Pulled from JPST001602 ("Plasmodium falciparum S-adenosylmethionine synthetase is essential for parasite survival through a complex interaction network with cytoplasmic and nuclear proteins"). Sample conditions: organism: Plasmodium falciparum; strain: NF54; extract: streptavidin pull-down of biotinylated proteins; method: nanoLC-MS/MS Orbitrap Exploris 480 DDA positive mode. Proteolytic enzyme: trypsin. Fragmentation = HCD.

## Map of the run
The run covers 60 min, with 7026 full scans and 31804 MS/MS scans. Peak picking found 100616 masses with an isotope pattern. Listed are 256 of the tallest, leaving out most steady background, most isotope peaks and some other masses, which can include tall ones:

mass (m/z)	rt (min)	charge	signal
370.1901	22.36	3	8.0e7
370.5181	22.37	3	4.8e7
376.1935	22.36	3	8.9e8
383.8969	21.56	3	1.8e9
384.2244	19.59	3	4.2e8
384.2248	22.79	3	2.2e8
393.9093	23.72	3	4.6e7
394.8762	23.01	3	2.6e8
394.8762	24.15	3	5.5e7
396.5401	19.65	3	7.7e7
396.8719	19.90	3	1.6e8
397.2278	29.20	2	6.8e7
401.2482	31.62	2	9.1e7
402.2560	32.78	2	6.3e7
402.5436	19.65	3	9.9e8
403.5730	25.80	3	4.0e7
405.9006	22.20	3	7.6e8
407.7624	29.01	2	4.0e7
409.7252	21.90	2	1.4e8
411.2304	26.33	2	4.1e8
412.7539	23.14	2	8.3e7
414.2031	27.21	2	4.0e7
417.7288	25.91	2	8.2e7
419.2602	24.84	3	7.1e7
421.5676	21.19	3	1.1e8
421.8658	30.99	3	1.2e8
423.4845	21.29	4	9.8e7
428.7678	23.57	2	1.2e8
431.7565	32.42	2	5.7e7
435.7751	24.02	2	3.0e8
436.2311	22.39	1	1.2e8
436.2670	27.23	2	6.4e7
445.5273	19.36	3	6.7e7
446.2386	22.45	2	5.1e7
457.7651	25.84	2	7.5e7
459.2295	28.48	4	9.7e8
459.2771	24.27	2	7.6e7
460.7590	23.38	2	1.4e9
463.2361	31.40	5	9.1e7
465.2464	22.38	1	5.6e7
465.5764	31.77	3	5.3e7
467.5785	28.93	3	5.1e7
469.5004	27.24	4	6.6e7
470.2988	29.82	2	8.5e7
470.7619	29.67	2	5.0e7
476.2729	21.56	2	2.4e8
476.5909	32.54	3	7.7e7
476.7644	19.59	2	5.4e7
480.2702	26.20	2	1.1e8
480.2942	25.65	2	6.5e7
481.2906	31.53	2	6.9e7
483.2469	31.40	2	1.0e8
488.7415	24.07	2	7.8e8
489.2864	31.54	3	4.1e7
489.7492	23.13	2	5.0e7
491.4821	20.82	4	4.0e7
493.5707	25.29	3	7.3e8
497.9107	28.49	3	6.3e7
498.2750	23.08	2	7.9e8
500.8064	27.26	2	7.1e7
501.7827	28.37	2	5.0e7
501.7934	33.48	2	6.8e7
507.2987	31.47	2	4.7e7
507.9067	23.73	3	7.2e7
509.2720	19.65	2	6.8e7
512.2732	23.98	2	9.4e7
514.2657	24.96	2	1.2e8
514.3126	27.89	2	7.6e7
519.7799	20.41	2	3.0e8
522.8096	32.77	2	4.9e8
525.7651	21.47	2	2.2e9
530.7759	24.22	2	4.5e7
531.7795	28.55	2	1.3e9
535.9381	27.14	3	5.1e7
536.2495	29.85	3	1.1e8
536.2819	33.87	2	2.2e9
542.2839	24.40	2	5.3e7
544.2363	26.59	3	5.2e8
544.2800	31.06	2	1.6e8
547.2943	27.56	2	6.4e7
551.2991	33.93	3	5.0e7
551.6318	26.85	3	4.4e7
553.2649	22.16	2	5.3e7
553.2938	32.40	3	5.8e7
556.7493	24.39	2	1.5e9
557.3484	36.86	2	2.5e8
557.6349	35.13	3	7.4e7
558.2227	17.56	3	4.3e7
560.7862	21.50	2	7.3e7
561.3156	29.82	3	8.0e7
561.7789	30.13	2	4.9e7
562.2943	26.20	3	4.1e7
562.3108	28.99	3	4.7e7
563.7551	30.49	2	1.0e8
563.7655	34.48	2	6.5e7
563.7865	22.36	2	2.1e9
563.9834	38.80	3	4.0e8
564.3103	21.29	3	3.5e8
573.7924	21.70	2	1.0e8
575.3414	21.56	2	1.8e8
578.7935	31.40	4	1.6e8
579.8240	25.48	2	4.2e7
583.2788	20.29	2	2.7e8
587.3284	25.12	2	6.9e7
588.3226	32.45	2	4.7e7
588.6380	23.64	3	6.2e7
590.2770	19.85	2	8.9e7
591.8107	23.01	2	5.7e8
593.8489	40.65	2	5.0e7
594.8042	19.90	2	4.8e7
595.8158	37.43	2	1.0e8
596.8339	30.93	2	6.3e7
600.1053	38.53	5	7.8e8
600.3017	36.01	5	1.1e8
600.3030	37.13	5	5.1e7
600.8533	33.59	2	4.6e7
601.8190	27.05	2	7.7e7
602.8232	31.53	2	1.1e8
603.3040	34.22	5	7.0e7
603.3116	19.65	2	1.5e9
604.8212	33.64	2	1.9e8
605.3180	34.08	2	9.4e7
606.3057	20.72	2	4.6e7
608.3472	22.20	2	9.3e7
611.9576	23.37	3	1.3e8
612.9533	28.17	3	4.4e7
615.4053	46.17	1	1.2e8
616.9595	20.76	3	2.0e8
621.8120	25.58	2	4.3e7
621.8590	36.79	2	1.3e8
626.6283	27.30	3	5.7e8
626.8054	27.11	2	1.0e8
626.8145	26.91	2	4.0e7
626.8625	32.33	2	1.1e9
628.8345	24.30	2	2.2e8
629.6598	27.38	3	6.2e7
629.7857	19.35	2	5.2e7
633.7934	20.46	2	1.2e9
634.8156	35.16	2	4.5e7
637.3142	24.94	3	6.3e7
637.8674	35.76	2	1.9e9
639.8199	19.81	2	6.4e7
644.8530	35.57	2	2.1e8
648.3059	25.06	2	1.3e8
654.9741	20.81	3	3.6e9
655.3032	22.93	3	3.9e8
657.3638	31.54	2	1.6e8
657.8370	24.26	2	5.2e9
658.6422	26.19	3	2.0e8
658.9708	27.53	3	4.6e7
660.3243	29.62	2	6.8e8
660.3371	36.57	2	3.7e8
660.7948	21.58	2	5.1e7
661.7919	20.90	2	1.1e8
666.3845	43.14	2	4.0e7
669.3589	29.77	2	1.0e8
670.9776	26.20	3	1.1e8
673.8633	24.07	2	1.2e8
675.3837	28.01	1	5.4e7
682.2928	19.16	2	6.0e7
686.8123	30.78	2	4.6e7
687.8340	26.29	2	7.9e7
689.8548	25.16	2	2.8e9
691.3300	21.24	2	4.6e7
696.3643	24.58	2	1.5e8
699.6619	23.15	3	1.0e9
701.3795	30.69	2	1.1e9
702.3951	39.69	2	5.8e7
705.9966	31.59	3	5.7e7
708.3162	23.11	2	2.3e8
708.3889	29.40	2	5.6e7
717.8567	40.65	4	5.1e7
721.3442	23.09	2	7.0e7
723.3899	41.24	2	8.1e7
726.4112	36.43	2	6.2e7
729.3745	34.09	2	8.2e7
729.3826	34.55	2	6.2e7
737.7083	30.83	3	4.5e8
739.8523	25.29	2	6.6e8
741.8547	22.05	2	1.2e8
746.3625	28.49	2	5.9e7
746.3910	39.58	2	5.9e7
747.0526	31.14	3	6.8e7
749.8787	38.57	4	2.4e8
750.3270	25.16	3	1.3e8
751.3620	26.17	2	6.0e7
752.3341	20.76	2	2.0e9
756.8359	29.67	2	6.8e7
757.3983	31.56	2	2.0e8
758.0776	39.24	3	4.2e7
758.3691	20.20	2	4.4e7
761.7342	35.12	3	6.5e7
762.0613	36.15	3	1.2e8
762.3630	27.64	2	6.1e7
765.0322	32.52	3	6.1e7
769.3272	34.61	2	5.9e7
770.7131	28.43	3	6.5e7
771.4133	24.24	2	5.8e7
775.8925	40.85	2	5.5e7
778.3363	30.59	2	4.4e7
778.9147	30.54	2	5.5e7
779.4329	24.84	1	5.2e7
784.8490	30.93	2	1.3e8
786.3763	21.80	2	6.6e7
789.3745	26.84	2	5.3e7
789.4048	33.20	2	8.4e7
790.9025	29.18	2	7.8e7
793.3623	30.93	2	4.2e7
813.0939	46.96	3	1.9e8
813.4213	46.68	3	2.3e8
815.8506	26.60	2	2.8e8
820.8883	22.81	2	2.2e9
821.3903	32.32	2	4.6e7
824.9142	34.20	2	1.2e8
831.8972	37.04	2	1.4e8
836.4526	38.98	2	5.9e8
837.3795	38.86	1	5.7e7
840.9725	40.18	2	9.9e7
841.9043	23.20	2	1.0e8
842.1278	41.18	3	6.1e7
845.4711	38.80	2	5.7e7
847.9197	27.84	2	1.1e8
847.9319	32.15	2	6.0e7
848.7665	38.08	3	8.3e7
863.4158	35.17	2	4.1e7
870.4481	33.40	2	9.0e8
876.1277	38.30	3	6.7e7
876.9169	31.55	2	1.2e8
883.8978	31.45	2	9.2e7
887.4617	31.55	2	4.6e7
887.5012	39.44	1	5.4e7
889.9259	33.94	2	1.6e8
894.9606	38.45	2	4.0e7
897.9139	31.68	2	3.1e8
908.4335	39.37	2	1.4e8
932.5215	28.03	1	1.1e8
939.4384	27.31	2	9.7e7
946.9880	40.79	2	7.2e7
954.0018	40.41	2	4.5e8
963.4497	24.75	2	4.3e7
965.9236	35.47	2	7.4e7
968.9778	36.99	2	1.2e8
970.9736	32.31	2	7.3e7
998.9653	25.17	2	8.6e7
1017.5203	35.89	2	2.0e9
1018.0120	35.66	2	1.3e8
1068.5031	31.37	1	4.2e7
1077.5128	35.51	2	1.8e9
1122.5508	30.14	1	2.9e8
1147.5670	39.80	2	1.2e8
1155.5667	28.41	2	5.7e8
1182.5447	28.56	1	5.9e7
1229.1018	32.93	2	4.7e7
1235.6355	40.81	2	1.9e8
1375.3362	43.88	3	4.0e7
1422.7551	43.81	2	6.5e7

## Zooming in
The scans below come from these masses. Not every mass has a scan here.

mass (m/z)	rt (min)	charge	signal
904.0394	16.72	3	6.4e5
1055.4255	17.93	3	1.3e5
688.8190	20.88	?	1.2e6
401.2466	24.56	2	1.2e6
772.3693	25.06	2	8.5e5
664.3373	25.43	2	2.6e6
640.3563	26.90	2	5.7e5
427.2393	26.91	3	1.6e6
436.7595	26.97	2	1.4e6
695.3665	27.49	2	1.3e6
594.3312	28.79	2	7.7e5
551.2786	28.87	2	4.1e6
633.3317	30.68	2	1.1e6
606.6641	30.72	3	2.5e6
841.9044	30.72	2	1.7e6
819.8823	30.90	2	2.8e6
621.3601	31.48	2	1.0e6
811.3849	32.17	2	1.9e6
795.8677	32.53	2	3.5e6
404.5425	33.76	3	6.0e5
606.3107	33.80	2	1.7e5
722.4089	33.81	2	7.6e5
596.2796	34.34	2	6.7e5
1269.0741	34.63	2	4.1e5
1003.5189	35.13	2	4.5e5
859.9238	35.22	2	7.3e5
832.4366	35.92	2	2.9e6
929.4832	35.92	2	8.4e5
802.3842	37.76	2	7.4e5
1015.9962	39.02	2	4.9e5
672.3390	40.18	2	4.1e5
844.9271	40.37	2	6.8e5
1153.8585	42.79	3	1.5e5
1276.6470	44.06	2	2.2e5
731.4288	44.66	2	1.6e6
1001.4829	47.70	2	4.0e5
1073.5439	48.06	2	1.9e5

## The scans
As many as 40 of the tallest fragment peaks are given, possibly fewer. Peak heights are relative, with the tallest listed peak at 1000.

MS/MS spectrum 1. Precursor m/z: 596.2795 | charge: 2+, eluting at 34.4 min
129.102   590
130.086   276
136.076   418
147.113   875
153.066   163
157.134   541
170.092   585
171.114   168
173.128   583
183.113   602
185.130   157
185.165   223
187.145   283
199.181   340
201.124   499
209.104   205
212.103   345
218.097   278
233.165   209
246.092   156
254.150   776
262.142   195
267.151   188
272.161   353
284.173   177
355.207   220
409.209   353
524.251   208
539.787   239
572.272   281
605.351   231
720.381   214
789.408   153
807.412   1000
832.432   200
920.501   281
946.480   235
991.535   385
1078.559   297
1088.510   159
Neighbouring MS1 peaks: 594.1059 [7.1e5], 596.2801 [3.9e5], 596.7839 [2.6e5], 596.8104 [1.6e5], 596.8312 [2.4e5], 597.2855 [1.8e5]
Marked peaks: 147.113 -> y1+ +K | 262.142 -> y2+ +D | 409.209 -> y3+ +F | 572.272 -> y4+ +Y | 832.432 -> y6+ +FL | 946.480 -> y7+ +N | 246.092 -> b2+ +NM | 129.102 -> y1-H2O+ | 130.086 -> y1-NH3+ | 218.097 -> a2+ | 136.076 -> Imm-Y
Likeliest peptide: NMNFLYFDK
Chance of being right: 99%

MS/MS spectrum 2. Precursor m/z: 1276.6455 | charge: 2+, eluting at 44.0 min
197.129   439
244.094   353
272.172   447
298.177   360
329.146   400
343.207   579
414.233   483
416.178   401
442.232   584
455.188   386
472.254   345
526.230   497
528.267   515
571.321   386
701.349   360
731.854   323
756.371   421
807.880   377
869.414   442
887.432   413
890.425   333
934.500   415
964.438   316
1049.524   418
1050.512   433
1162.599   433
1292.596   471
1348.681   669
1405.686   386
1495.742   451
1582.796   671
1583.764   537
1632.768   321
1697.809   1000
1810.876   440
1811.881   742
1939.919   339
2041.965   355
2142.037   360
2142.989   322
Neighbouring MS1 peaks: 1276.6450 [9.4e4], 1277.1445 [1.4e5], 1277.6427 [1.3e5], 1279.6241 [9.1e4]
Marked peaks: 272.172 -> y2+ +PR | 343.207 -> y3+ +A | 472.254 -> y4+ +E | 571.321 -> y5+ +V | 934.500 -> y8+ +YSL | 1049.524 -> y9+ +D | 1162.599 -> y10+ +I | 1348.681 -> y12+ +AD | 1495.742 -> y13+ +F | 1582.796 -> y14+ +S | 1697.809 -> y15+ +D | 1810.876 -> y16+ +I | 1939.919 -> y17+ +E | 2142.037 -> y19+ +TT | 197.129 -> b2-H2O+ | 298.177 -> internal PVT | 528.267 -> internal PVTTE | 1811.881 -> y16+ isotope
Likeliest peptide: TLPVTTEIDSFADIDYSLVEAPR
Chance of being right: 99%

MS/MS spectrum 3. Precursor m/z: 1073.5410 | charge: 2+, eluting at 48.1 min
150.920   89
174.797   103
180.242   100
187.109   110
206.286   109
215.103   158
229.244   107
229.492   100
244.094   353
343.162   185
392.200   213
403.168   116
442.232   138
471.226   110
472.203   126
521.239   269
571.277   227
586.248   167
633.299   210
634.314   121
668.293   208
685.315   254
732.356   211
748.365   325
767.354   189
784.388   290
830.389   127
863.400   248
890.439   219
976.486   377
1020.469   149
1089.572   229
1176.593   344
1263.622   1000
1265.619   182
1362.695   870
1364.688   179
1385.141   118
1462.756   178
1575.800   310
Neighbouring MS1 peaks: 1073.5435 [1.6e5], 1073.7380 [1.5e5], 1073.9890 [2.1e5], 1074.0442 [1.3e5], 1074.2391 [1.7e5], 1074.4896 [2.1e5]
Marked peaks: 392.200 -> y3+ +NMK | 521.239 -> y4+ +E | 634.314 -> y5+ +I | 748.365 -> y6+ +N | 863.400 -> y7+ +D | 976.486 -> y8+ +L | 1089.572 -> y9+ +I | 1176.593 -> y10+ +S | 1263.622 -> y11+ +S | 1362.695 -> y12+ +V | 1575.800 -> y14+ +NV | 215.103 -> b2+ +VD | 442.232 -> b4+ +LN | 571.277 -> b5+ +E | 685.315 -> b6+ +N | 784.388 -> b7+ +V | 668.293 -> b6-NH3+ | 767.354 -> b7-NH3+ | 187.109 -> a2+ | 244.094 -> internal NE | 343.162 -> internal DLN | 472.203 -> internal DLNE
Likeliest peptide: VDLNENVVSSILDNIENMK
Chance of being right: 99%

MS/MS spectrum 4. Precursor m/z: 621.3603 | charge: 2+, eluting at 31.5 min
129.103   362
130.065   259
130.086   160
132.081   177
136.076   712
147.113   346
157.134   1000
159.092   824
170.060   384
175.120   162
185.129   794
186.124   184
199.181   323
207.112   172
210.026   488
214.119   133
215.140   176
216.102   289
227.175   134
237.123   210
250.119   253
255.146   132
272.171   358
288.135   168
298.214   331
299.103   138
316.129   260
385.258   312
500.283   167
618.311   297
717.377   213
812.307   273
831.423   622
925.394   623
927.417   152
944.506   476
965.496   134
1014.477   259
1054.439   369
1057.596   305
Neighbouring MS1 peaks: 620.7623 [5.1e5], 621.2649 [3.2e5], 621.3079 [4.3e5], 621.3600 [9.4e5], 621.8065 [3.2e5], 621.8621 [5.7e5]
Marked peaks: 147.113 -> y1+ +K | 618.311 -> y5+ | 717.377 -> y6+ +V | 831.423 -> y7+ +N | 944.506 -> y8+ +L | 1057.596 -> y9+ +L | 185.129 -> b2+ +AI | 298.214 -> b3+ +L | 129.103 -> y1-H2O+ | 130.086 -> y1-NH3+ | 965.496 -> b9-NH3+ | 157.134 -> a2+
Likeliest peptide: AILLNVDENLK
Chance of being right: 99%

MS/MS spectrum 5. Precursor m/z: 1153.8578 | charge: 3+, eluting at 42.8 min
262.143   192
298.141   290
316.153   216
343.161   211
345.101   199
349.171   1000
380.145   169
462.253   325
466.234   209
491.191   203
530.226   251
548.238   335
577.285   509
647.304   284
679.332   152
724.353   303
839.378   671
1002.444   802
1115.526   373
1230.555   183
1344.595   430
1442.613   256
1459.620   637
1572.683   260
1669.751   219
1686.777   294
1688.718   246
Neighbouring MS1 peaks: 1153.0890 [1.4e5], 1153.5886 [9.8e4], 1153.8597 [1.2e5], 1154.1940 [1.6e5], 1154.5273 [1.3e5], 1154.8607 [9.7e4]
Marked peaks: 262.143 -> y2+ +DK | 349.171 -> y3+ +S | 462.253 -> y4+ +I | 577.285 -> y5+ +D | 724.353 -> y6+ +F | 839.378 -> y7+ +D | 1002.444 -> y8+ +Y | 1115.526 -> y9+ +L | 1230.555 -> y10+ +D | 1344.595 -> y11+ +N | 1459.620 -> y12+ +D | 1572.683 -> y13+ +L | 1686.777 -> y14+ +N | 316.153 -> b3+ +VSE | 1442.613 -> y12-NH3+ | 1669.751 -> y14-NH3+ | 298.141 -> b3-H2O+ | 548.238 -> b5-H2O+ | 647.304 -> b6-H2O+ | 343.161 -> internal IND | 380.145 -> internal SEY | 491.191 -> internal NDNF
Likeliest peptide: VSEYSVINDNFGGYDLNLDNDLYDFDISDK
Chance of being right: 90%

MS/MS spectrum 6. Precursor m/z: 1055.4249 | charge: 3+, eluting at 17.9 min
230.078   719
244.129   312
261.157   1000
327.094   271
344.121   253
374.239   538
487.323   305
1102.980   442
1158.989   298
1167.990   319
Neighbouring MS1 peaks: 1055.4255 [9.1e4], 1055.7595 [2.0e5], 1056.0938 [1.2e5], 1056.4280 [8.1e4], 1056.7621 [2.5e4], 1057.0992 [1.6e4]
Marked peaks: 261.157 -> y2+ +NK | 374.239 -> y3+ +I | 487.323 -> y4+ +I | 1102.980 -> y18++ | 230.078 -> b2+ +ND | 344.121 -> b3+ +N | 244.129 -> y2-NH3+ | 1158.989 -> y19-NH3++ | 327.094 -> b3-NH3+
Likeliest peptide: NDNDNEEENDNEEDQEEDEKQDIINK
Chance of being right: 60%

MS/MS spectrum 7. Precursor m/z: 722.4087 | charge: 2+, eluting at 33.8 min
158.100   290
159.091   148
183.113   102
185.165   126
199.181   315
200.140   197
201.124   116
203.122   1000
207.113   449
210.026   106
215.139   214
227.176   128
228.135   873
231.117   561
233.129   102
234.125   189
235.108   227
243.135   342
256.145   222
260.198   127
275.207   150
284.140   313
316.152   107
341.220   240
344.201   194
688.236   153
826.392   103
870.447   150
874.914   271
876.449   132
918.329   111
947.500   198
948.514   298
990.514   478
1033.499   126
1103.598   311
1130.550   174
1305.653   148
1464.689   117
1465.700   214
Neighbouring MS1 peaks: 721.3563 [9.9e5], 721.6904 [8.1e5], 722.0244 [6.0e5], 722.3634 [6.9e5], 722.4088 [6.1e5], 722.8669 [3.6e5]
Marked peaks: 260.198 -> y2+ +IK | 990.514 -> y9+ | 1103.598 -> y10+ +L | 228.135 -> b2+ +IN | 341.220 -> b3+ +I | 200.140 -> a2+
Likeliest peptide: INILGTNEITDIK
Chance of being right: 90%

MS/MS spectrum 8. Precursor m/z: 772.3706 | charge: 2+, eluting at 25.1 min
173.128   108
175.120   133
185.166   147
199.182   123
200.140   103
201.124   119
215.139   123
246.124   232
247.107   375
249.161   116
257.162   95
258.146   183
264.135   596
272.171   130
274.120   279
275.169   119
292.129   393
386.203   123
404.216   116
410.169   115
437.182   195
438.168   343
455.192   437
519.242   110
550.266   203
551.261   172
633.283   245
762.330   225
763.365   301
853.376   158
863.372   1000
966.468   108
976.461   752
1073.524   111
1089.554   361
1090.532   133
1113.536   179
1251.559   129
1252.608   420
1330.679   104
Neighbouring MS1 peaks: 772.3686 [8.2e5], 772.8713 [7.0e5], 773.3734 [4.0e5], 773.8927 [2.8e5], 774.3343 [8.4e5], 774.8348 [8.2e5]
Marked peaks: 275.169 -> y2+ +QK | 404.216 -> y3+ +E | 519.242 -> y4+ +D | 633.283 -> y5+ +N | 762.330 -> y6+ +E | 863.372 -> y7+ +T | 976.461 -> y8+ +I | 1089.554 -> y9+ +L | 1252.608 -> y10+ +Y | 292.129 -> b2+ +QY | 455.192 -> b3+ +Y | 257.162 -> y2-H2O+ | 258.146 -> y2-NH3+ | 386.203 -> y3-H2O+ | 274.120 -> b2-H2O+ | 437.182 -> b3-H2O+ | 438.168 -> b3-NH3+ | 550.266 -> b4-H2O+ | 551.261 -> b4-NH3+ | 1251.559 -> b10-H2O+ | 264.135 -> a2+ | 763.365 -> parent-H2O++ | 215.139 -> internal IT
Likeliest peptide: QYYLITENDEQK
Chance of being right: 99%

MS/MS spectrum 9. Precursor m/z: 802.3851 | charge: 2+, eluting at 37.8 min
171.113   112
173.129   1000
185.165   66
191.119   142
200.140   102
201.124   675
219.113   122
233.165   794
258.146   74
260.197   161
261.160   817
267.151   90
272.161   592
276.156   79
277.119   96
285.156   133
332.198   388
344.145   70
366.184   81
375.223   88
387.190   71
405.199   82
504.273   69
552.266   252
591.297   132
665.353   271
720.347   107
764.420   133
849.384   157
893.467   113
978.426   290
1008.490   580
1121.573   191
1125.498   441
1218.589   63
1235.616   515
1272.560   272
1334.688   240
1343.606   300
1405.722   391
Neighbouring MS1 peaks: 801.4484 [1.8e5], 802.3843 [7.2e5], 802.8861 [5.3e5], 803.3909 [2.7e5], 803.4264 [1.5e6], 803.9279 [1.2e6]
Marked peaks: 260.197 -> y2+ +IK | 375.223 -> y3+ +D | 504.273 -> y4+ +E | 591.297 -> y5+ +S | 720.347 -> y6+ +E | 849.384 -> y7+ +E | 978.426 -> y8+ +E | 1125.498 -> y9+ +F | 1272.560 -> y10+ +F | 1343.606 -> y11+ +A | 261.160 -> b2+ +LF | 332.198 -> b3+ +A | 233.165 -> a2+ | 366.184 -> internal FAF
Likeliest peptide: LFAFFEEESEDIK
Chance of being right: 99%

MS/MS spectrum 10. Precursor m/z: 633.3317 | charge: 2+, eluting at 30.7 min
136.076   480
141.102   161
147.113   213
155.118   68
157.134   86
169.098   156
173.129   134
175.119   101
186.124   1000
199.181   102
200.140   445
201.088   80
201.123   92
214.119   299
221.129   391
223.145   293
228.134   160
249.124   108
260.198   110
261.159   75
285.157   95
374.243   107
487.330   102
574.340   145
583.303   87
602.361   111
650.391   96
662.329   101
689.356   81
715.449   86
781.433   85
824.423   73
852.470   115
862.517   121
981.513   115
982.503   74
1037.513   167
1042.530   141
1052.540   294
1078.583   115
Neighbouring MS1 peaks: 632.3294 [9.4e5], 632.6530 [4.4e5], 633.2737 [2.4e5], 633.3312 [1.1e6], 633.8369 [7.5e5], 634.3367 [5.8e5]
Marked peaks: 147.113 -> y1+ +K | 260.198 -> y2+ +I | 374.243 -> y3+ +N | 487.330 -> y4+ +L | 650.391 -> y5+ +Y | 781.433 -> y6+ +M | 852.470 -> y7+ +A | 981.513 -> y8+ +E | 214.119 -> b2+ +NV | 285.157 -> b3+ +A | 186.124 -> a2+ | 200.140 -> internal LN-CO | 201.088 -> internal AE | 228.134 -> internal LN | 136.076 -> Imm-Y
Likeliest peptide: NVAEAMYLNIK
Chance of being right: 99%

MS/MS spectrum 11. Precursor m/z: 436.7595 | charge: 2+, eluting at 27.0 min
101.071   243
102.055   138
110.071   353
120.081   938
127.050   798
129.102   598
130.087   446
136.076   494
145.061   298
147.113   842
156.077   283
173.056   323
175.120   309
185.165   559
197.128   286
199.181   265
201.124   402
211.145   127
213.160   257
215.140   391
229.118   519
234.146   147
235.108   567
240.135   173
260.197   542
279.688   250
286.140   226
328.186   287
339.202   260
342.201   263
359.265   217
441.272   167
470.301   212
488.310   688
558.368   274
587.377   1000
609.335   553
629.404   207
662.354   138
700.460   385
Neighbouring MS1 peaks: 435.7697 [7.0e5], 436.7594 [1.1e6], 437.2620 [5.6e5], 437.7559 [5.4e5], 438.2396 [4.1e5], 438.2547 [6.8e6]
Marked peaks: 147.113 -> y1+ +K | 260.197 -> y2+ +I | 359.265 -> y3+ +V | 488.310 -> y4+ +E | 587.377 -> y5+ +V | 700.460 -> y6+ +L | 173.056 -> b2+ +GD | 286.140 -> b3+ +L | 129.102 -> y1-H2O+ | 130.087 -> y1-NH3+ | 470.301 -> y4-H2O+ | 145.061 -> a2+ | 328.186 -> internal DLV | 342.201 -> internal LVE | 441.272 -> internal LVEV | 102.055 -> Imm-E
Likeliest peptide: GDLVEVIK
Chance of being right: 99%

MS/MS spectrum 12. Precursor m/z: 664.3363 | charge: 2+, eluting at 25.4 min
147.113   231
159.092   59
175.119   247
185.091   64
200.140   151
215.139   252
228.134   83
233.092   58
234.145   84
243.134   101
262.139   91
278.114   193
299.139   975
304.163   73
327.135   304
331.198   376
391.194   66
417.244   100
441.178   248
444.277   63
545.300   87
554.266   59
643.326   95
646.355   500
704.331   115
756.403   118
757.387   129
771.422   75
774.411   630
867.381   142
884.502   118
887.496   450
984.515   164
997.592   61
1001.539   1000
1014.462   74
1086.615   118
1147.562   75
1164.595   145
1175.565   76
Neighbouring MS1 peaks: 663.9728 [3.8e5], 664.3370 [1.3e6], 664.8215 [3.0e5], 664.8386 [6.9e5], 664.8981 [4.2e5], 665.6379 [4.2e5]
Marked peaks: 175.119 -> y1+ +R | 304.163 -> y2+ +E | 417.244 -> y3+ +L | 545.300 -> y4+ +Q | 646.355 -> y5+ +T | 774.411 -> y6+ +Q | 887.496 -> y7+ +L | 1001.539 -> y8+ +N | 1164.595 -> y9+ +Y | 327.135 -> b2+ +YY | 441.178 -> b3+ +N | 554.266 -> b4+ +L | 756.403 -> y6-H2O+ | 757.387 -> y6-NH3+ | 984.515 -> y8-NH3+ | 299.139 -> a2+ | 200.140 -> internal NL-CO | 215.139 -> internal LE-CO | 228.134 -> internal NL | 243.134 -> internal LE | 278.114 -> internal YN
Likeliest peptide: YYNLQTQLER
Chance of being right: 99%

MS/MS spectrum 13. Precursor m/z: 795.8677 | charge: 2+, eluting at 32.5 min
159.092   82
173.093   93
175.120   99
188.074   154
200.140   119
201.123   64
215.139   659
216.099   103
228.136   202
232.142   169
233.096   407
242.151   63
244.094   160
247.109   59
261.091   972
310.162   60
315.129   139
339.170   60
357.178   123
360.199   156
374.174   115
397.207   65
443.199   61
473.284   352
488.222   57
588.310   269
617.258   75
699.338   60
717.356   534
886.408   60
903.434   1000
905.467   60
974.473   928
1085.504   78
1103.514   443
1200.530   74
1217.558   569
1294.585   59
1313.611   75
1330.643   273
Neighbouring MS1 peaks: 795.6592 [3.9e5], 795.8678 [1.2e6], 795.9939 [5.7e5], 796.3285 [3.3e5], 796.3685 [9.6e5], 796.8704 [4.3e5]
Marked peaks: 175.120 -> y1+ +R | 232.142 -> y2+ +G | 360.199 -> y3+ +Q | 473.284 -> y4+ +L | 588.310 -> y5+ +D | 717.356 -> y6+ +E | 903.434 -> y7+ +W | 974.473 -> y8+ +A | 1103.514 -> y9+ +E | 1217.558 -> y10+ +N | 1330.643 -> y11+ +L | 261.091 -> b2+ +ME | 374.174 -> b3+ +L | 488.222 -> b4+ +N | 617.258 -> b5+ +E | 699.338 -> y6-H2O+ | 886.408 -> y7-NH3+ | 1085.504 -> y9-H2O+ | 1200.530 -> y10-NH3+ | 1313.611 -> y11-NH3+ | 233.096 -> a2+ | 200.140 -> internal LN-CO | 216.099 -> internal NE-CO | 228.136 -> internal LN | 242.151 -> internal LQ | 244.094 -> internal NE | 315.129 -> internal NEA | 339.170 -> internal ELN-H2O | 357.178 -> internal ELN | 159.092 -> Imm-W
Likeliest peptide: MELNEAWEDLQGR
Chance of being right: 99%

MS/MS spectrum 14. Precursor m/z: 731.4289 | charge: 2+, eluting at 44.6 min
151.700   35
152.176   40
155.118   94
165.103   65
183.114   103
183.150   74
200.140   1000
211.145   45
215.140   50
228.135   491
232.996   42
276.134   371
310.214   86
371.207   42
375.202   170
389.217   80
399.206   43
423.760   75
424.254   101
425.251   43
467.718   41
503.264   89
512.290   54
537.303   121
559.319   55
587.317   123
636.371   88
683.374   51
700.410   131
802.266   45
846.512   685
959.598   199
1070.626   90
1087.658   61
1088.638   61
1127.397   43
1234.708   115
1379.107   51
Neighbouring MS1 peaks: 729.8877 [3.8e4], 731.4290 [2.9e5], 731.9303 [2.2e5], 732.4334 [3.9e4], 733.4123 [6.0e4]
Marked peaks: 537.303 -> y4+ | 636.371 -> y5+ +V | 846.512 -> y7+ +PL | 423.760 -> y7++ | 959.598 -> y8+ +I | 1087.658 -> y9+ +Q | 1234.708 -> y10+ +F | 228.135 -> b2+ +NI | 375.202 -> b3+ +F | 503.264 -> b4+ +Q | 1070.626 -> y9-NH3+ | 200.140 -> a2+ | 183.150 -> internal IP-CO | 211.145 -> internal IP | 276.134 -> internal FQ | 310.214 -> internal PLV | 389.217 -> internal IFQ | 424.254 -> internal PLVN | 587.317 -> internal PLVNY | 700.410 -> internal PLVNYI
Likeliest peptide: NIFQIPLVNYIK
Chance of being right: 99%

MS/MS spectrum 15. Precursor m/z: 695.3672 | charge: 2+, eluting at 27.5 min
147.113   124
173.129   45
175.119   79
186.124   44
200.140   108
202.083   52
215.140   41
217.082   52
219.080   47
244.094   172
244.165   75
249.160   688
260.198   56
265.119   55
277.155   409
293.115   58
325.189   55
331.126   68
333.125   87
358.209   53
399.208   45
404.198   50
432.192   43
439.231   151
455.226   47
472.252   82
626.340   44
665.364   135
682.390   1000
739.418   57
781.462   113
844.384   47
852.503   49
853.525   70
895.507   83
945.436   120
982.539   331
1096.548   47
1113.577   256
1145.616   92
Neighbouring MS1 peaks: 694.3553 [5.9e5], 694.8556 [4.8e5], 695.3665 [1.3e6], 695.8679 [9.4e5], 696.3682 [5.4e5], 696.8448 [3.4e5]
Marked peaks: 147.113 -> y1+ +K | 244.165 -> y2+ +P | 358.209 -> y3+ +N | 472.252 -> y4+ +N | 682.390 -> y6+ +PL | 781.462 -> y7+ +V | 895.507 -> y8+ +N | 982.539 -> y9+ +S | 1113.577 -> y10+ +M | 277.155 -> b2+ +YL | 455.226 -> y4-NH3+ | 665.364 -> y6-NH3+ | 1096.548 -> y10-NH3+ | 249.160 -> a2+ | 202.083 -> internal SN | 219.080 -> internal MS | 325.189 -> internal PLN | 333.125 -> internal MSN | 432.192 -> internal MSNV | 439.231 -> internal PLNN
Likeliest peptide: YLMSNVPLNNPK
Chance of being right: 99%

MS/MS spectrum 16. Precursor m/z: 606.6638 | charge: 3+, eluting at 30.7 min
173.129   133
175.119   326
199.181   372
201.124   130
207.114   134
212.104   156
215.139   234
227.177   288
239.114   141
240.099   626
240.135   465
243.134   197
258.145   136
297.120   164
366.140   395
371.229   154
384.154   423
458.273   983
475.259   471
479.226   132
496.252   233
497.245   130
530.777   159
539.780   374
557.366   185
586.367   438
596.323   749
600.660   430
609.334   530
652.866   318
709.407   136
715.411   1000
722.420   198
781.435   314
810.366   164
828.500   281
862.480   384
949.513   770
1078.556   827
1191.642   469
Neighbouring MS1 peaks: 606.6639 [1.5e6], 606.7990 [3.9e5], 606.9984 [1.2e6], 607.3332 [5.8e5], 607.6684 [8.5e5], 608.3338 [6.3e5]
Marked peaks: 175.119 -> y1+ +R | 458.273 -> y4+ +PSV | 586.367 -> y5+ +K | 715.411 -> y6+ +E | 862.480 -> y7+ +F | 949.513 -> y8+ +S | 475.259 -> y8++ | 1078.556 -> y9+ +E | 539.780 -> y9++ | 1191.642 -> y10+ +I | 596.323 -> y10++ | 652.866 -> y11++ +I | 709.407 -> y12++ +L | 781.435 -> y14++ +GS | 530.777 -> y9-H2O++ | 239.114 -> b2-H2O+ | 240.099 -> b2-NH3+ | 297.120 -> b3-NH3+ | 384.154 -> b4-NH3+ | 496.252 -> b5-H2O+ | 609.334 -> b6-H2O+ | 722.420 -> b7-H2O+ | 600.660 -> parent-H2O+++ | 173.129 -> internal SL-CO | 199.181 -> internal LI-CO | 201.124 -> internal SL | 215.139 -> internal IE-CO | 227.177 -> internal LI | 240.135 -> internal EK-H2O | 243.134 -> internal IE | 258.145 -> internal EK | 371.229 -> internal GSLI
Likeliest peptide: QQGSLIIESFEKPSVR
Chance of being right: 99%

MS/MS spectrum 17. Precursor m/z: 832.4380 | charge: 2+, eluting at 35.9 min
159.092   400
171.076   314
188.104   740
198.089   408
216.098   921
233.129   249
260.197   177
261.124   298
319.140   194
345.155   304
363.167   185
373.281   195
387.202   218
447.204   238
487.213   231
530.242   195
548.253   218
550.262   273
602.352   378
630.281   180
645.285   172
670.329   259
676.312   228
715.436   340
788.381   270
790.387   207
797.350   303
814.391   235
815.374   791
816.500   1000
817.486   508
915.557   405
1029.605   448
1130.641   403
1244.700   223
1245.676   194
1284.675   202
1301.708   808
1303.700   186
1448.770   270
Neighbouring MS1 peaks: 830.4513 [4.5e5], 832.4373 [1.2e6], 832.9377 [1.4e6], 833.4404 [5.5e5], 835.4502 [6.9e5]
Marked peaks: 260.197 -> y2+ +LK | 373.281 -> y3+ +L | 602.352 -> y5+ +ND | 715.436 -> y6+ +L | 915.557 -> y8+ +VT | 1029.605 -> y9+ +N | 1130.641 -> y10+ +T | 1244.700 -> y11+ +N | 1301.708 -> y12+ +G | 1448.770 -> y13+ +F | 216.098 -> b2+ +NT | 363.167 -> b3+ +F | 1284.675 -> y12-NH3+ | 198.089 -> b2-H2O+ | 345.155 -> b3-H2O+ | 188.104 -> a2+ | 319.140 -> internal FGN
Likeliest peptide: NTFGNTNVTLNDLLK
Chance of being right: 99%

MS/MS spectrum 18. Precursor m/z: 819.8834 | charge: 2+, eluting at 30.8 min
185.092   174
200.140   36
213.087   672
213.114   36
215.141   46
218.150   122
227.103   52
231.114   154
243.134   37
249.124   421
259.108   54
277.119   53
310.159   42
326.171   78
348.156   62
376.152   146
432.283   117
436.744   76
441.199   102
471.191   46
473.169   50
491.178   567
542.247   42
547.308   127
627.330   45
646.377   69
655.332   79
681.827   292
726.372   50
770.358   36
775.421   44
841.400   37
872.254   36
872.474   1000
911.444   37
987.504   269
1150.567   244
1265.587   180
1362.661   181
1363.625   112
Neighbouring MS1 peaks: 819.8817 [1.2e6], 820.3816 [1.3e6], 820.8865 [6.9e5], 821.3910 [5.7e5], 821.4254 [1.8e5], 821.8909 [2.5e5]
Marked peaks: 218.150 -> y2+ +AK | 432.283 -> y4+ +TL | 547.308 -> y5+ +D | 646.377 -> y6+ +V | 775.421 -> y7+ +E | 872.474 -> y8+ +P | 436.744 -> y8++ | 987.504 -> y9+ +D | 1150.567 -> y10+ +Y | 1265.587 -> y11+ +D | 1362.661 -> y12+ +P | 681.827 -> y12++ | 277.119 -> b2+ +EF | 200.140 -> y2-H2O+ | 259.108 -> b2-H2O+ | 471.191 -> b4-H2O+ | 249.124 -> a2+ | 185.092 -> internal PD-CO | 213.087 -> internal PD | 215.141 -> internal TL | 227.103 -> internal PE | 326.171 -> internal PEV | 376.152 -> internal PDY | 441.199 -> internal DPEV | 491.178 -> internal PDYD | 542.247 -> internal PEVDT | 655.332 -> internal PEVDTL
Likeliest peptide: EFPDYDPEVDTLAK
Chance of being right: 99%

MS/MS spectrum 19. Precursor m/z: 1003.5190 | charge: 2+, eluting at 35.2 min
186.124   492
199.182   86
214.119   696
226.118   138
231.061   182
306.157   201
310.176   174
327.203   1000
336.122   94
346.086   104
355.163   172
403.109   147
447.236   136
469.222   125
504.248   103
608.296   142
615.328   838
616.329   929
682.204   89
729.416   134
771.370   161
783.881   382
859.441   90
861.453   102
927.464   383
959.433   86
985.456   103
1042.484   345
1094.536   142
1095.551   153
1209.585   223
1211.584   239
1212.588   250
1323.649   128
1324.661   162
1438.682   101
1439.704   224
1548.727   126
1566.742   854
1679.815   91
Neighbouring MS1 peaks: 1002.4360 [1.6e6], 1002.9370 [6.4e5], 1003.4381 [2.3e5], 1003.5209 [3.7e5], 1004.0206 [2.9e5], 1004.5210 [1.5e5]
Marked peaks: 608.296 -> y5+ | 771.370 -> y6+ +Y | 927.464 -> y8+ +GV | 1042.484 -> y9+ +N(+0.98) | 1212.588 -> y11+ +GL | 1566.742 -> y14+ +PQE | 783.881 -> y14++ | 1679.815 -> y15+ +L | 214.119 -> b2+ +NV | 327.203 -> b3+ +L | 1548.727 -> y14-H2O+ | 310.176 -> b3-NH3+ | 186.124 -> a2+ | 226.118 -> internal PQ | 355.163 -> internal PQE
Likeliest peptide: NVLLPQEGLN(+0.98)GVYFENAK
Chance of being right: 90%

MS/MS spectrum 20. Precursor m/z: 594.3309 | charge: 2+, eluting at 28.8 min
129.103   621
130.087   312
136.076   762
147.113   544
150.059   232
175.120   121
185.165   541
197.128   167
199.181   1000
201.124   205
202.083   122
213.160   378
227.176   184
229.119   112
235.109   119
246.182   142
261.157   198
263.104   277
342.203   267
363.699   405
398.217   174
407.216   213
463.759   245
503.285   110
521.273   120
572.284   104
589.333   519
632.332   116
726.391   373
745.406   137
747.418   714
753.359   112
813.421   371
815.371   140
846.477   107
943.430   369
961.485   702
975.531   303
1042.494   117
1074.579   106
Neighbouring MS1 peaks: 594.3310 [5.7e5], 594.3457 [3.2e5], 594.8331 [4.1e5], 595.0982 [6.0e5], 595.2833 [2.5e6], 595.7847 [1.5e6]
Marked peaks: 147.113 -> y1+ +K | 261.157 -> y2+ +N | 503.285 -> y4+ +EL | 632.332 -> y5+ +E | 745.406 -> y6+ +L | 961.485 -> y8+ +SE | 1074.579 -> y9+ +I | 227.176 -> b2+ +LI | 129.103 -> y1-H2O+ | 130.087 -> y1-NH3+ | 199.181 -> a2+
Likeliest peptide: LISELEELNK
Chance of being right: 99%

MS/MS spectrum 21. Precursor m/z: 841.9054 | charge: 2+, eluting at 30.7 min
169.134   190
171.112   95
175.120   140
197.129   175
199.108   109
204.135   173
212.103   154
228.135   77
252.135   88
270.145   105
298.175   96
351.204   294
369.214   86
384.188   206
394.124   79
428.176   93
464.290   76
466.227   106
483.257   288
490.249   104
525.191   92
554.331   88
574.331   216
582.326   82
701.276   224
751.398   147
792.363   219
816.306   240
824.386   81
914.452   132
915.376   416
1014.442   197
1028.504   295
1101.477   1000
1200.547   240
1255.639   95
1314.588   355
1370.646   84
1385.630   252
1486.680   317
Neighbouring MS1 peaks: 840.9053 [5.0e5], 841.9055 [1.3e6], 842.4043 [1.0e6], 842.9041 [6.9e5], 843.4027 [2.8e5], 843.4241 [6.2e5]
Marked peaks: 204.135 -> y2+ +GK | 351.204 -> y3+ +F | 464.290 -> y4+ +I | 751.398 -> y7+ +SAE | 914.452 -> y8+ +Y | 1028.504 -> y9+ +N | 1255.639 -> y11+ +NI | 1370.646 -> y12+ +D | 212.103 -> b2+ +NP | 428.176 -> b4+ +TD | 525.191 -> b5-NH3+ | 915.376 -> b8-NH3+ | 1314.588 -> b12-H2O+
Likeliest peptide: NPTDNINYSAEIFGK
Chance of being right: 99%

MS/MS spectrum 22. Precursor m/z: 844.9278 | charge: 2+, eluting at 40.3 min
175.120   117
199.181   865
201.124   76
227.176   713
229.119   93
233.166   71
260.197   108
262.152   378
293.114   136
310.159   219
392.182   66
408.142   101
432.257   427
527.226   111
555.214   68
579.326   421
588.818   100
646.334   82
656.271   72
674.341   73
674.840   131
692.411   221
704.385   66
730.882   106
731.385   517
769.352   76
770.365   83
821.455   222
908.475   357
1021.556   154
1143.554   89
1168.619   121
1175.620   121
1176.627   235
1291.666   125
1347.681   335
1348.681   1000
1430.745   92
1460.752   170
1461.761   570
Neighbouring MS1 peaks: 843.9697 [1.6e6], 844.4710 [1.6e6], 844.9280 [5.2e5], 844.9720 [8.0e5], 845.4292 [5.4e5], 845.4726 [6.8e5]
Marked peaks: 260.197 -> y2+ +IK | 704.385 -> y6+ | 908.475 -> y8+ +GF | 1021.556 -> y9+ +I | 1168.619 -> y10+ +F | 229.119 -> b2+ +ID | 392.182 -> b3+ +Y | 201.124 -> a2+
Likeliest peptide: IDYEFIGFSVEEIK
Chance of being right: 90%

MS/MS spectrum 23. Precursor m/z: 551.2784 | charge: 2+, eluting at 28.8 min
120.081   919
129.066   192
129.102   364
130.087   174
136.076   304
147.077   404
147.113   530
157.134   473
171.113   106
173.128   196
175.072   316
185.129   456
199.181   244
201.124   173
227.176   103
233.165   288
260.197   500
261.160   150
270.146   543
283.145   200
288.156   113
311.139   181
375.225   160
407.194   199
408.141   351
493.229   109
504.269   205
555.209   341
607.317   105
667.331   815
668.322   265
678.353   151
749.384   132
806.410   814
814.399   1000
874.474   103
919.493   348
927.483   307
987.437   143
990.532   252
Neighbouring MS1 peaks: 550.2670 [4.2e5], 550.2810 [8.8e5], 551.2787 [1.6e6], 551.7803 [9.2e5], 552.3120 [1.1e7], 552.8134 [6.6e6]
Marked peaks: 147.113 -> y1+ +K | 260.197 -> y2+ +I | 375.225 -> y3+ +D | 504.269 -> y4+ +E | 667.331 -> y5+ +Y | 814.399 -> y6+ +F | 927.483 -> y7+ +L | 175.072 -> b2+ +SS | 288.156 -> b3+ +L | 129.102 -> y1-H2O+ | 130.087 -> y1-NH3+ | 270.146 -> b3-H2O+ | 147.077 -> a2+ | 173.128 -> internal SL-CO | 201.124 -> internal SL | 233.165 -> internal LF-CO | 261.160 -> internal LF | 283.145 -> internal FY-CO | 311.139 -> internal FY | 408.141 -> internal YED | 555.209 -> internal FYED | 120.081 -> Imm-F | 136.076 -> Imm-Y
Likeliest peptide: SSLFYEDIK
Chance of being right: 99%

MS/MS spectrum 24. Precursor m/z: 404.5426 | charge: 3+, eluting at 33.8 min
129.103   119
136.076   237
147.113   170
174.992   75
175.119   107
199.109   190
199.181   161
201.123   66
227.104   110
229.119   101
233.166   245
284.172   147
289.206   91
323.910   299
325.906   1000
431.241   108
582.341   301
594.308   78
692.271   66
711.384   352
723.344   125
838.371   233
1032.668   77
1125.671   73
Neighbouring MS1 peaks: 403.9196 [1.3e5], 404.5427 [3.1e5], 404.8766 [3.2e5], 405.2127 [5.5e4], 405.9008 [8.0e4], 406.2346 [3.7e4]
Marked peaks: 147.113 -> y1+ +K | 284.172 -> y2+ +H | 431.241 -> y3+ +F | 594.308 -> y4+ +Y | 723.344 -> y5+ +E | 838.371 -> y6+ +D | 129.103 -> y1-H2O+ | 233.166 -> a2+ | 136.076 -> Imm-Y
Likeliest peptide: FLLDEYFHK
Chance of being right: 99%

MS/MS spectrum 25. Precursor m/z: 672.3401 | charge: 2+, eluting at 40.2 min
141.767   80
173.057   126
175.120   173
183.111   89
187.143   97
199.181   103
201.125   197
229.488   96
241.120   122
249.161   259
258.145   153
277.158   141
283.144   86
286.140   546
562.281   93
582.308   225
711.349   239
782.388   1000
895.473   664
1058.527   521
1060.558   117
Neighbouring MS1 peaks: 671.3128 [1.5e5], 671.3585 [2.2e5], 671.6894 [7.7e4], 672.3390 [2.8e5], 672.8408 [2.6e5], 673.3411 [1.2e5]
Marked peaks: 175.120 -> y1+ +R | 582.308 -> y4+ +MLY | 711.349 -> y5+ +E | 782.388 -> y6+ +A | 895.473 -> y7+ +L | 1058.527 -> y8+ +Y | 173.057 -> b2+ +N(+0.98)G | 286.140 -> b3+ +L | 562.281 -> b5+ +YL | 258.145 -> a3+ | 249.161 -> internal LY-CO | 277.158 -> internal LY
Likeliest peptide: N(+0.98)GLYLAEMLYR
Chance of being right: 98%

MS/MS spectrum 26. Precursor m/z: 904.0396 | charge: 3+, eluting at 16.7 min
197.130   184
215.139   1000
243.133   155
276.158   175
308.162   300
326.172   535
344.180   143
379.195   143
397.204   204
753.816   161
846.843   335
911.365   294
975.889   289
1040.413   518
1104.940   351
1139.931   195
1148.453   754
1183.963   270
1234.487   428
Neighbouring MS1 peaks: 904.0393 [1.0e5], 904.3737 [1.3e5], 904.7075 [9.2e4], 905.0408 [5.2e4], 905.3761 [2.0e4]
Marked peaks: 276.158 -> y2+ +EK | 753.816 -> y13++ | 846.843 -> y15++ +GE | 911.365 -> y16++ +E | 975.889 -> y17++ +E | 1040.413 -> y18++ +E | 1104.940 -> y19++ +E | 1148.453 -> y20++ +S | 1183.963 -> y21++ +A | 1234.487 -> y22++ +T | 243.133 -> b2+ +EI | 344.180 -> b3+ +T | 1139.931 -> y20-NH3++ | 326.172 -> b3-H2O+ | 397.204 -> b4-H2O+ | 215.139 -> a2+
Likeliest peptide: EITASEEEEGEGEGEREGEEEEEK
Chance of being right: 90%

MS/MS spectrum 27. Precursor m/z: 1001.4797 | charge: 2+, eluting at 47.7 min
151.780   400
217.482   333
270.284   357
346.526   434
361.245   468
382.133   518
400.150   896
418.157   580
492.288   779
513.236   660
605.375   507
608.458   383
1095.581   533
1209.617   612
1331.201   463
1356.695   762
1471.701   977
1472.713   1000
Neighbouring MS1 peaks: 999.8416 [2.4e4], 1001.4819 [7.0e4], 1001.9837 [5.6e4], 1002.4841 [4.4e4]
Marked peaks: 361.245 -> y3+ +TIK | 492.288 -> y4+ +M | 605.375 -> y5+ +I | 1095.581 -> y9+ | 1209.617 -> y10+ +N | 1356.695 -> y11+ +F | 1471.701 -> y12+ +D | 418.157 -> b5+ | 400.150 -> b5-H2O+ | 513.236 -> b6-H2O+ | 1472.713 -> y12+ isotope
Likeliest peptide: DGSGTIDFNDFLDIMTIK
Chance of being right: 90%

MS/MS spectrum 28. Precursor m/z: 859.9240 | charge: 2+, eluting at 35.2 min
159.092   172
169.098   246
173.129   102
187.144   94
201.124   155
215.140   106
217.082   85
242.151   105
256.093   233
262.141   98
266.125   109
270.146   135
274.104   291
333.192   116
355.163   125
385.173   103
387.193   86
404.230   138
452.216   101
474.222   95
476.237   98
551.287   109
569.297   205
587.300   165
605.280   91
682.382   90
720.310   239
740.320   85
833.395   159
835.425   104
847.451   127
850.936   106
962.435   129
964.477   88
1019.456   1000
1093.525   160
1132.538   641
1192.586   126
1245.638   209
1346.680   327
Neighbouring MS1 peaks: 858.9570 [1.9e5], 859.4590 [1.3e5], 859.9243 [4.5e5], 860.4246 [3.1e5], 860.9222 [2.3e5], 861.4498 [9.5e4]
Marked peaks: 262.141 -> y2+ +DK | 476.237 -> y4+ +DV | 605.280 -> y5+ +E | 720.310 -> y6+ +D | 833.395 -> y7+ +I | 962.435 -> y8+ +E | 1019.456 -> y9+ +G | 1132.538 -> y10+ +I | 1245.638 -> y11+ +L | 1346.680 -> y12+ +T | 274.104 -> b3+ +GDT | 474.222 -> b5+ +VT | 587.300 -> b6+ +L | 256.093 -> b3-H2O+ | 355.163 -> b4-H2O+ | 569.297 -> b6-H2O+ | 682.382 -> b7-H2O+ | 173.129 -> internal TV-CO | 187.144 -> internal TL-CO | 201.124 -> internal TV | 215.140 -> internal TL | 217.082 -> internal DT
Likeliest peptide: GDTVTLIGEIDEDVDK
Chance of being right: 99%

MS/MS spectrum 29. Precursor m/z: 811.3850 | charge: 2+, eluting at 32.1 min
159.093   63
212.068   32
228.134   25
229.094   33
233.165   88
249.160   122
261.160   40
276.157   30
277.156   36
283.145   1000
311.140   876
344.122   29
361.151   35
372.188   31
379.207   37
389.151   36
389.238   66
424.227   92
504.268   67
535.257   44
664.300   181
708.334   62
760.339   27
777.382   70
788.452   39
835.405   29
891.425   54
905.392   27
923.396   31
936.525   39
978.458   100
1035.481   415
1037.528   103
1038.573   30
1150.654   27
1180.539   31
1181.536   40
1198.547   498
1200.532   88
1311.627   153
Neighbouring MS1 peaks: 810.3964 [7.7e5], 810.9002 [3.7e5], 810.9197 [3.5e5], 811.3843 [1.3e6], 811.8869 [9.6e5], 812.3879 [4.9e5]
Marked peaks: 276.157 -> y2+ +EK | 389.238 -> y3+ +L | 504.268 -> y4+ +D | 664.300 -> y5+ +C(+57.02) | 777.382 -> y6+ +I | 891.425 -> y7+ +N | 978.458 -> y8+ +S | 1035.481 -> y9+ +G | 1198.547 -> y10+ +Y | 1311.627 -> y11+ +I | 311.140 -> b2+ +YF | 424.227 -> b3+ +I | 1180.539 -> y10-H2O+ | 283.145 -> a2+ | 228.134 -> internal NI | 233.165 -> internal FI-CO | 249.160 -> internal IY-CO | 261.160 -> internal FI | 277.156 -> internal IY | 372.188 -> internal GSNI | 389.151 -> internal IC(+57.02)D | 1181.536 -> y10-H2O+ isotope
Likeliest peptide: YFIYGSNIC(+57.02)DLEK
Chance of being right: 99%

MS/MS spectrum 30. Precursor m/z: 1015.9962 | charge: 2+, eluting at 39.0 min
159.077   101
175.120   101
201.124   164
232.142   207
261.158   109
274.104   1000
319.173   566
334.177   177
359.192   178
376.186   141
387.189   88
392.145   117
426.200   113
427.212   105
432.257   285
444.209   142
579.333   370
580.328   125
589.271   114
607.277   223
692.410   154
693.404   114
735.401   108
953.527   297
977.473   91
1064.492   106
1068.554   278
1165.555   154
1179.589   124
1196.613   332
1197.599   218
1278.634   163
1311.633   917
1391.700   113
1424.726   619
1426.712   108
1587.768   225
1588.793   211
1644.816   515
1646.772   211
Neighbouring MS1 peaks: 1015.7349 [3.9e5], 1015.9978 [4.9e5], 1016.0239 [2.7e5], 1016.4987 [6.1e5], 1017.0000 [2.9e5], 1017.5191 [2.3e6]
Marked peaks: 175.120 -> y1+ +R | 232.142 -> y2+ +G | 319.173 -> y3+ +S | 432.257 -> y4+ +I | 579.333 -> y5+ +F | 692.410 -> y6+ +L | 953.527 -> y8+ +NF | 1068.554 -> y9+ +D | 1196.613 -> y10+ +Q | 1311.633 -> y11+ +D | 1424.726 -> y12+ +I | 1587.768 -> y13+ +Y | 1644.816 -> y14+ +G | 159.077 -> b2+ +TG | 274.104 -> b3+ +D | 387.189 -> b4+ +I | 444.209 -> b5+ +G | 607.277 -> b6+ +Y | 1179.589 -> y10-NH3+ | 426.200 -> b5-H2O+ | 589.271 -> b6-H2O+ | 359.192 -> a4+ | 201.124 -> internal IS | 334.177 -> internal IGY
Likeliest peptide: TGDIGYIDQDNFLFISGR
Chance of being right: 99%

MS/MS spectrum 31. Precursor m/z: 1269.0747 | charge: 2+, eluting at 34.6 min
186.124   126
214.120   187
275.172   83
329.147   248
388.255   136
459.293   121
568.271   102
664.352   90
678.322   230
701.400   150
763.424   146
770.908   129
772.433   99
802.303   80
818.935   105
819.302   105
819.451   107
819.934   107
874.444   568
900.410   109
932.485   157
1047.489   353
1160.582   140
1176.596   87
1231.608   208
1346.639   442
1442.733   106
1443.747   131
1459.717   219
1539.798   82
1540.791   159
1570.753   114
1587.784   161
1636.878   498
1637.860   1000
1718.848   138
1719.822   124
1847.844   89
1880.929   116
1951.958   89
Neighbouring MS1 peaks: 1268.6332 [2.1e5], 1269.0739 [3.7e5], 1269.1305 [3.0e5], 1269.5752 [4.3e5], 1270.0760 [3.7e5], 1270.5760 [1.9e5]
Marked peaks: 275.172 -> y2+ +QK | 388.255 -> y3+ +L | 459.293 -> y4+ +A | 701.400 -> y6+ +NQ | 772.433 -> y7+ +A | 1047.489 -> y9+ +DC(+57.02) | 1160.582 -> y10+ +I | 1231.608 -> y11+ +A | 1346.639 -> y12+ +D | 1459.717 -> y13+ +I | 1587.784 -> y14+ +Q | 1718.848 -> y15+ +M | 1847.844 -> y16+ +E | 214.120 -> b2+ +NV | 329.147 -> b3+ +D | 1570.753 -> y14-NH3+ | 802.303 -> b7-NH3+ | 186.124 -> a2+
Likeliest peptide: NVDMTEEMQIDAIDC(+57.02)ANQALQK
Chance of being right: 99%

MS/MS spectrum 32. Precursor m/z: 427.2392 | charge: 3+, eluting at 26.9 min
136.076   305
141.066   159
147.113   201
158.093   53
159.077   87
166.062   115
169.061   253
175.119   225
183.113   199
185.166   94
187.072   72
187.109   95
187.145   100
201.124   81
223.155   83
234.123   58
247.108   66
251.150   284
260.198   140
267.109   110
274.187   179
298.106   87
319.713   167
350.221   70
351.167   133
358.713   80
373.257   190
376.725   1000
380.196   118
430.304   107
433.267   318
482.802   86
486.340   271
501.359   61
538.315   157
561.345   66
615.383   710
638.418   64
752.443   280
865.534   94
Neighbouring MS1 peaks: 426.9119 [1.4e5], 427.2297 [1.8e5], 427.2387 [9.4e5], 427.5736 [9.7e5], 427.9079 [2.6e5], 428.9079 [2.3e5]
Marked peaks: 175.119 -> y1+ +R | 274.187 -> y2+ +V | 373.257 -> y3+ +V | 486.340 -> y4+ +L | 615.383 -> y5+ +E | 752.443 -> y6+ +H | 376.725 -> y6++ | 865.534 -> y7+ +L | 433.267 -> y7++ | 482.802 -> y8++ +V | 187.072 -> b2+ +EG | 158.093 -> y1-NH3+ | 538.315 -> y9-H2O++ | 169.061 -> b2-H2O+ | 298.106 -> b3-H2O+ | 159.077 -> a2+ | 223.155 -> internal LH-CO | 251.150 -> internal LH | 267.109 -> internal HE | 350.221 -> internal VLH | 380.196 -> internal LHE
Likeliest peptide: EGEVLHELVVR
Chance of being right: 99%

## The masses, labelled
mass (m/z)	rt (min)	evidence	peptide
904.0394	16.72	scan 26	EITASEEEEGEGEGEREGEEEEEK
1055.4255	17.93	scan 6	NDNDNEEENDNEEDQEEDEKQDIINK (uncertain)
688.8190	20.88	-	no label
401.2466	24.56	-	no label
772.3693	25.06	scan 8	QYYLITENDEQK
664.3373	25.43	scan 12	YYNLQTQLER
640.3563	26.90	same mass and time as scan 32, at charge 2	EGEVLHELVVR
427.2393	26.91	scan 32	EGEVLHELVVR
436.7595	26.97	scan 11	GDLVEVIK
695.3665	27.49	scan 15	YLMSNVPLNNPK
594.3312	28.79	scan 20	LISELEELNK
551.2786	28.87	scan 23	SSLFYEDIK
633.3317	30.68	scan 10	NVAEAMYLNIK
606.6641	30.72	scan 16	QQGSLIIESFEKPSVR
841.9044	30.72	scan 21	NPTDNINYSAEIFGK
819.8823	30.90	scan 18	EFPDYDPEVDTLAK
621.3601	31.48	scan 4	AILLNVDENLK
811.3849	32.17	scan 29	YFIYGSNIC(+57.02)DLEK
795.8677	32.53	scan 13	MELNEAWEDLQGR
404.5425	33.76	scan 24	FLLDEYFHK
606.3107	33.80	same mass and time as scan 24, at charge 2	FLLDEYFHK
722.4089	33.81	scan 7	INILGTNEITDIK
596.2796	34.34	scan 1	NMNFLYFDK
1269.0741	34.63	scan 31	NVDMTEEMQIDAIDC(+57.02)ANQALQK
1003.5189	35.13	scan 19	NVLLPQEGLN(+0.98)GVYFENAK
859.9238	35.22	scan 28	GDTVTLIGEIDEDVDK
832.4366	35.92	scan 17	NTFGNTNVTLNDLLK
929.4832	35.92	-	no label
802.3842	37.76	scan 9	LFAFFEEESEDIK
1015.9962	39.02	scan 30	TGDIGYIDQDNFLFISGR
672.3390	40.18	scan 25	N(+0.98)GLYLAEMLYR
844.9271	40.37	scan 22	IDYEFIGFSVEEIK
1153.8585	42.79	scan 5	VSEYSVINDNFGGYDLNLDNDLYDFDISDK
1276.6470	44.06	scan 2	TLPVTTEIDSFADIDYSLVEAPR
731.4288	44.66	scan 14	NIFQIPLVNYIK
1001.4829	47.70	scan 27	DGSGTIDFNDFLDIMTIK
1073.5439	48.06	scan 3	VDLNENVVSSILDNIENMK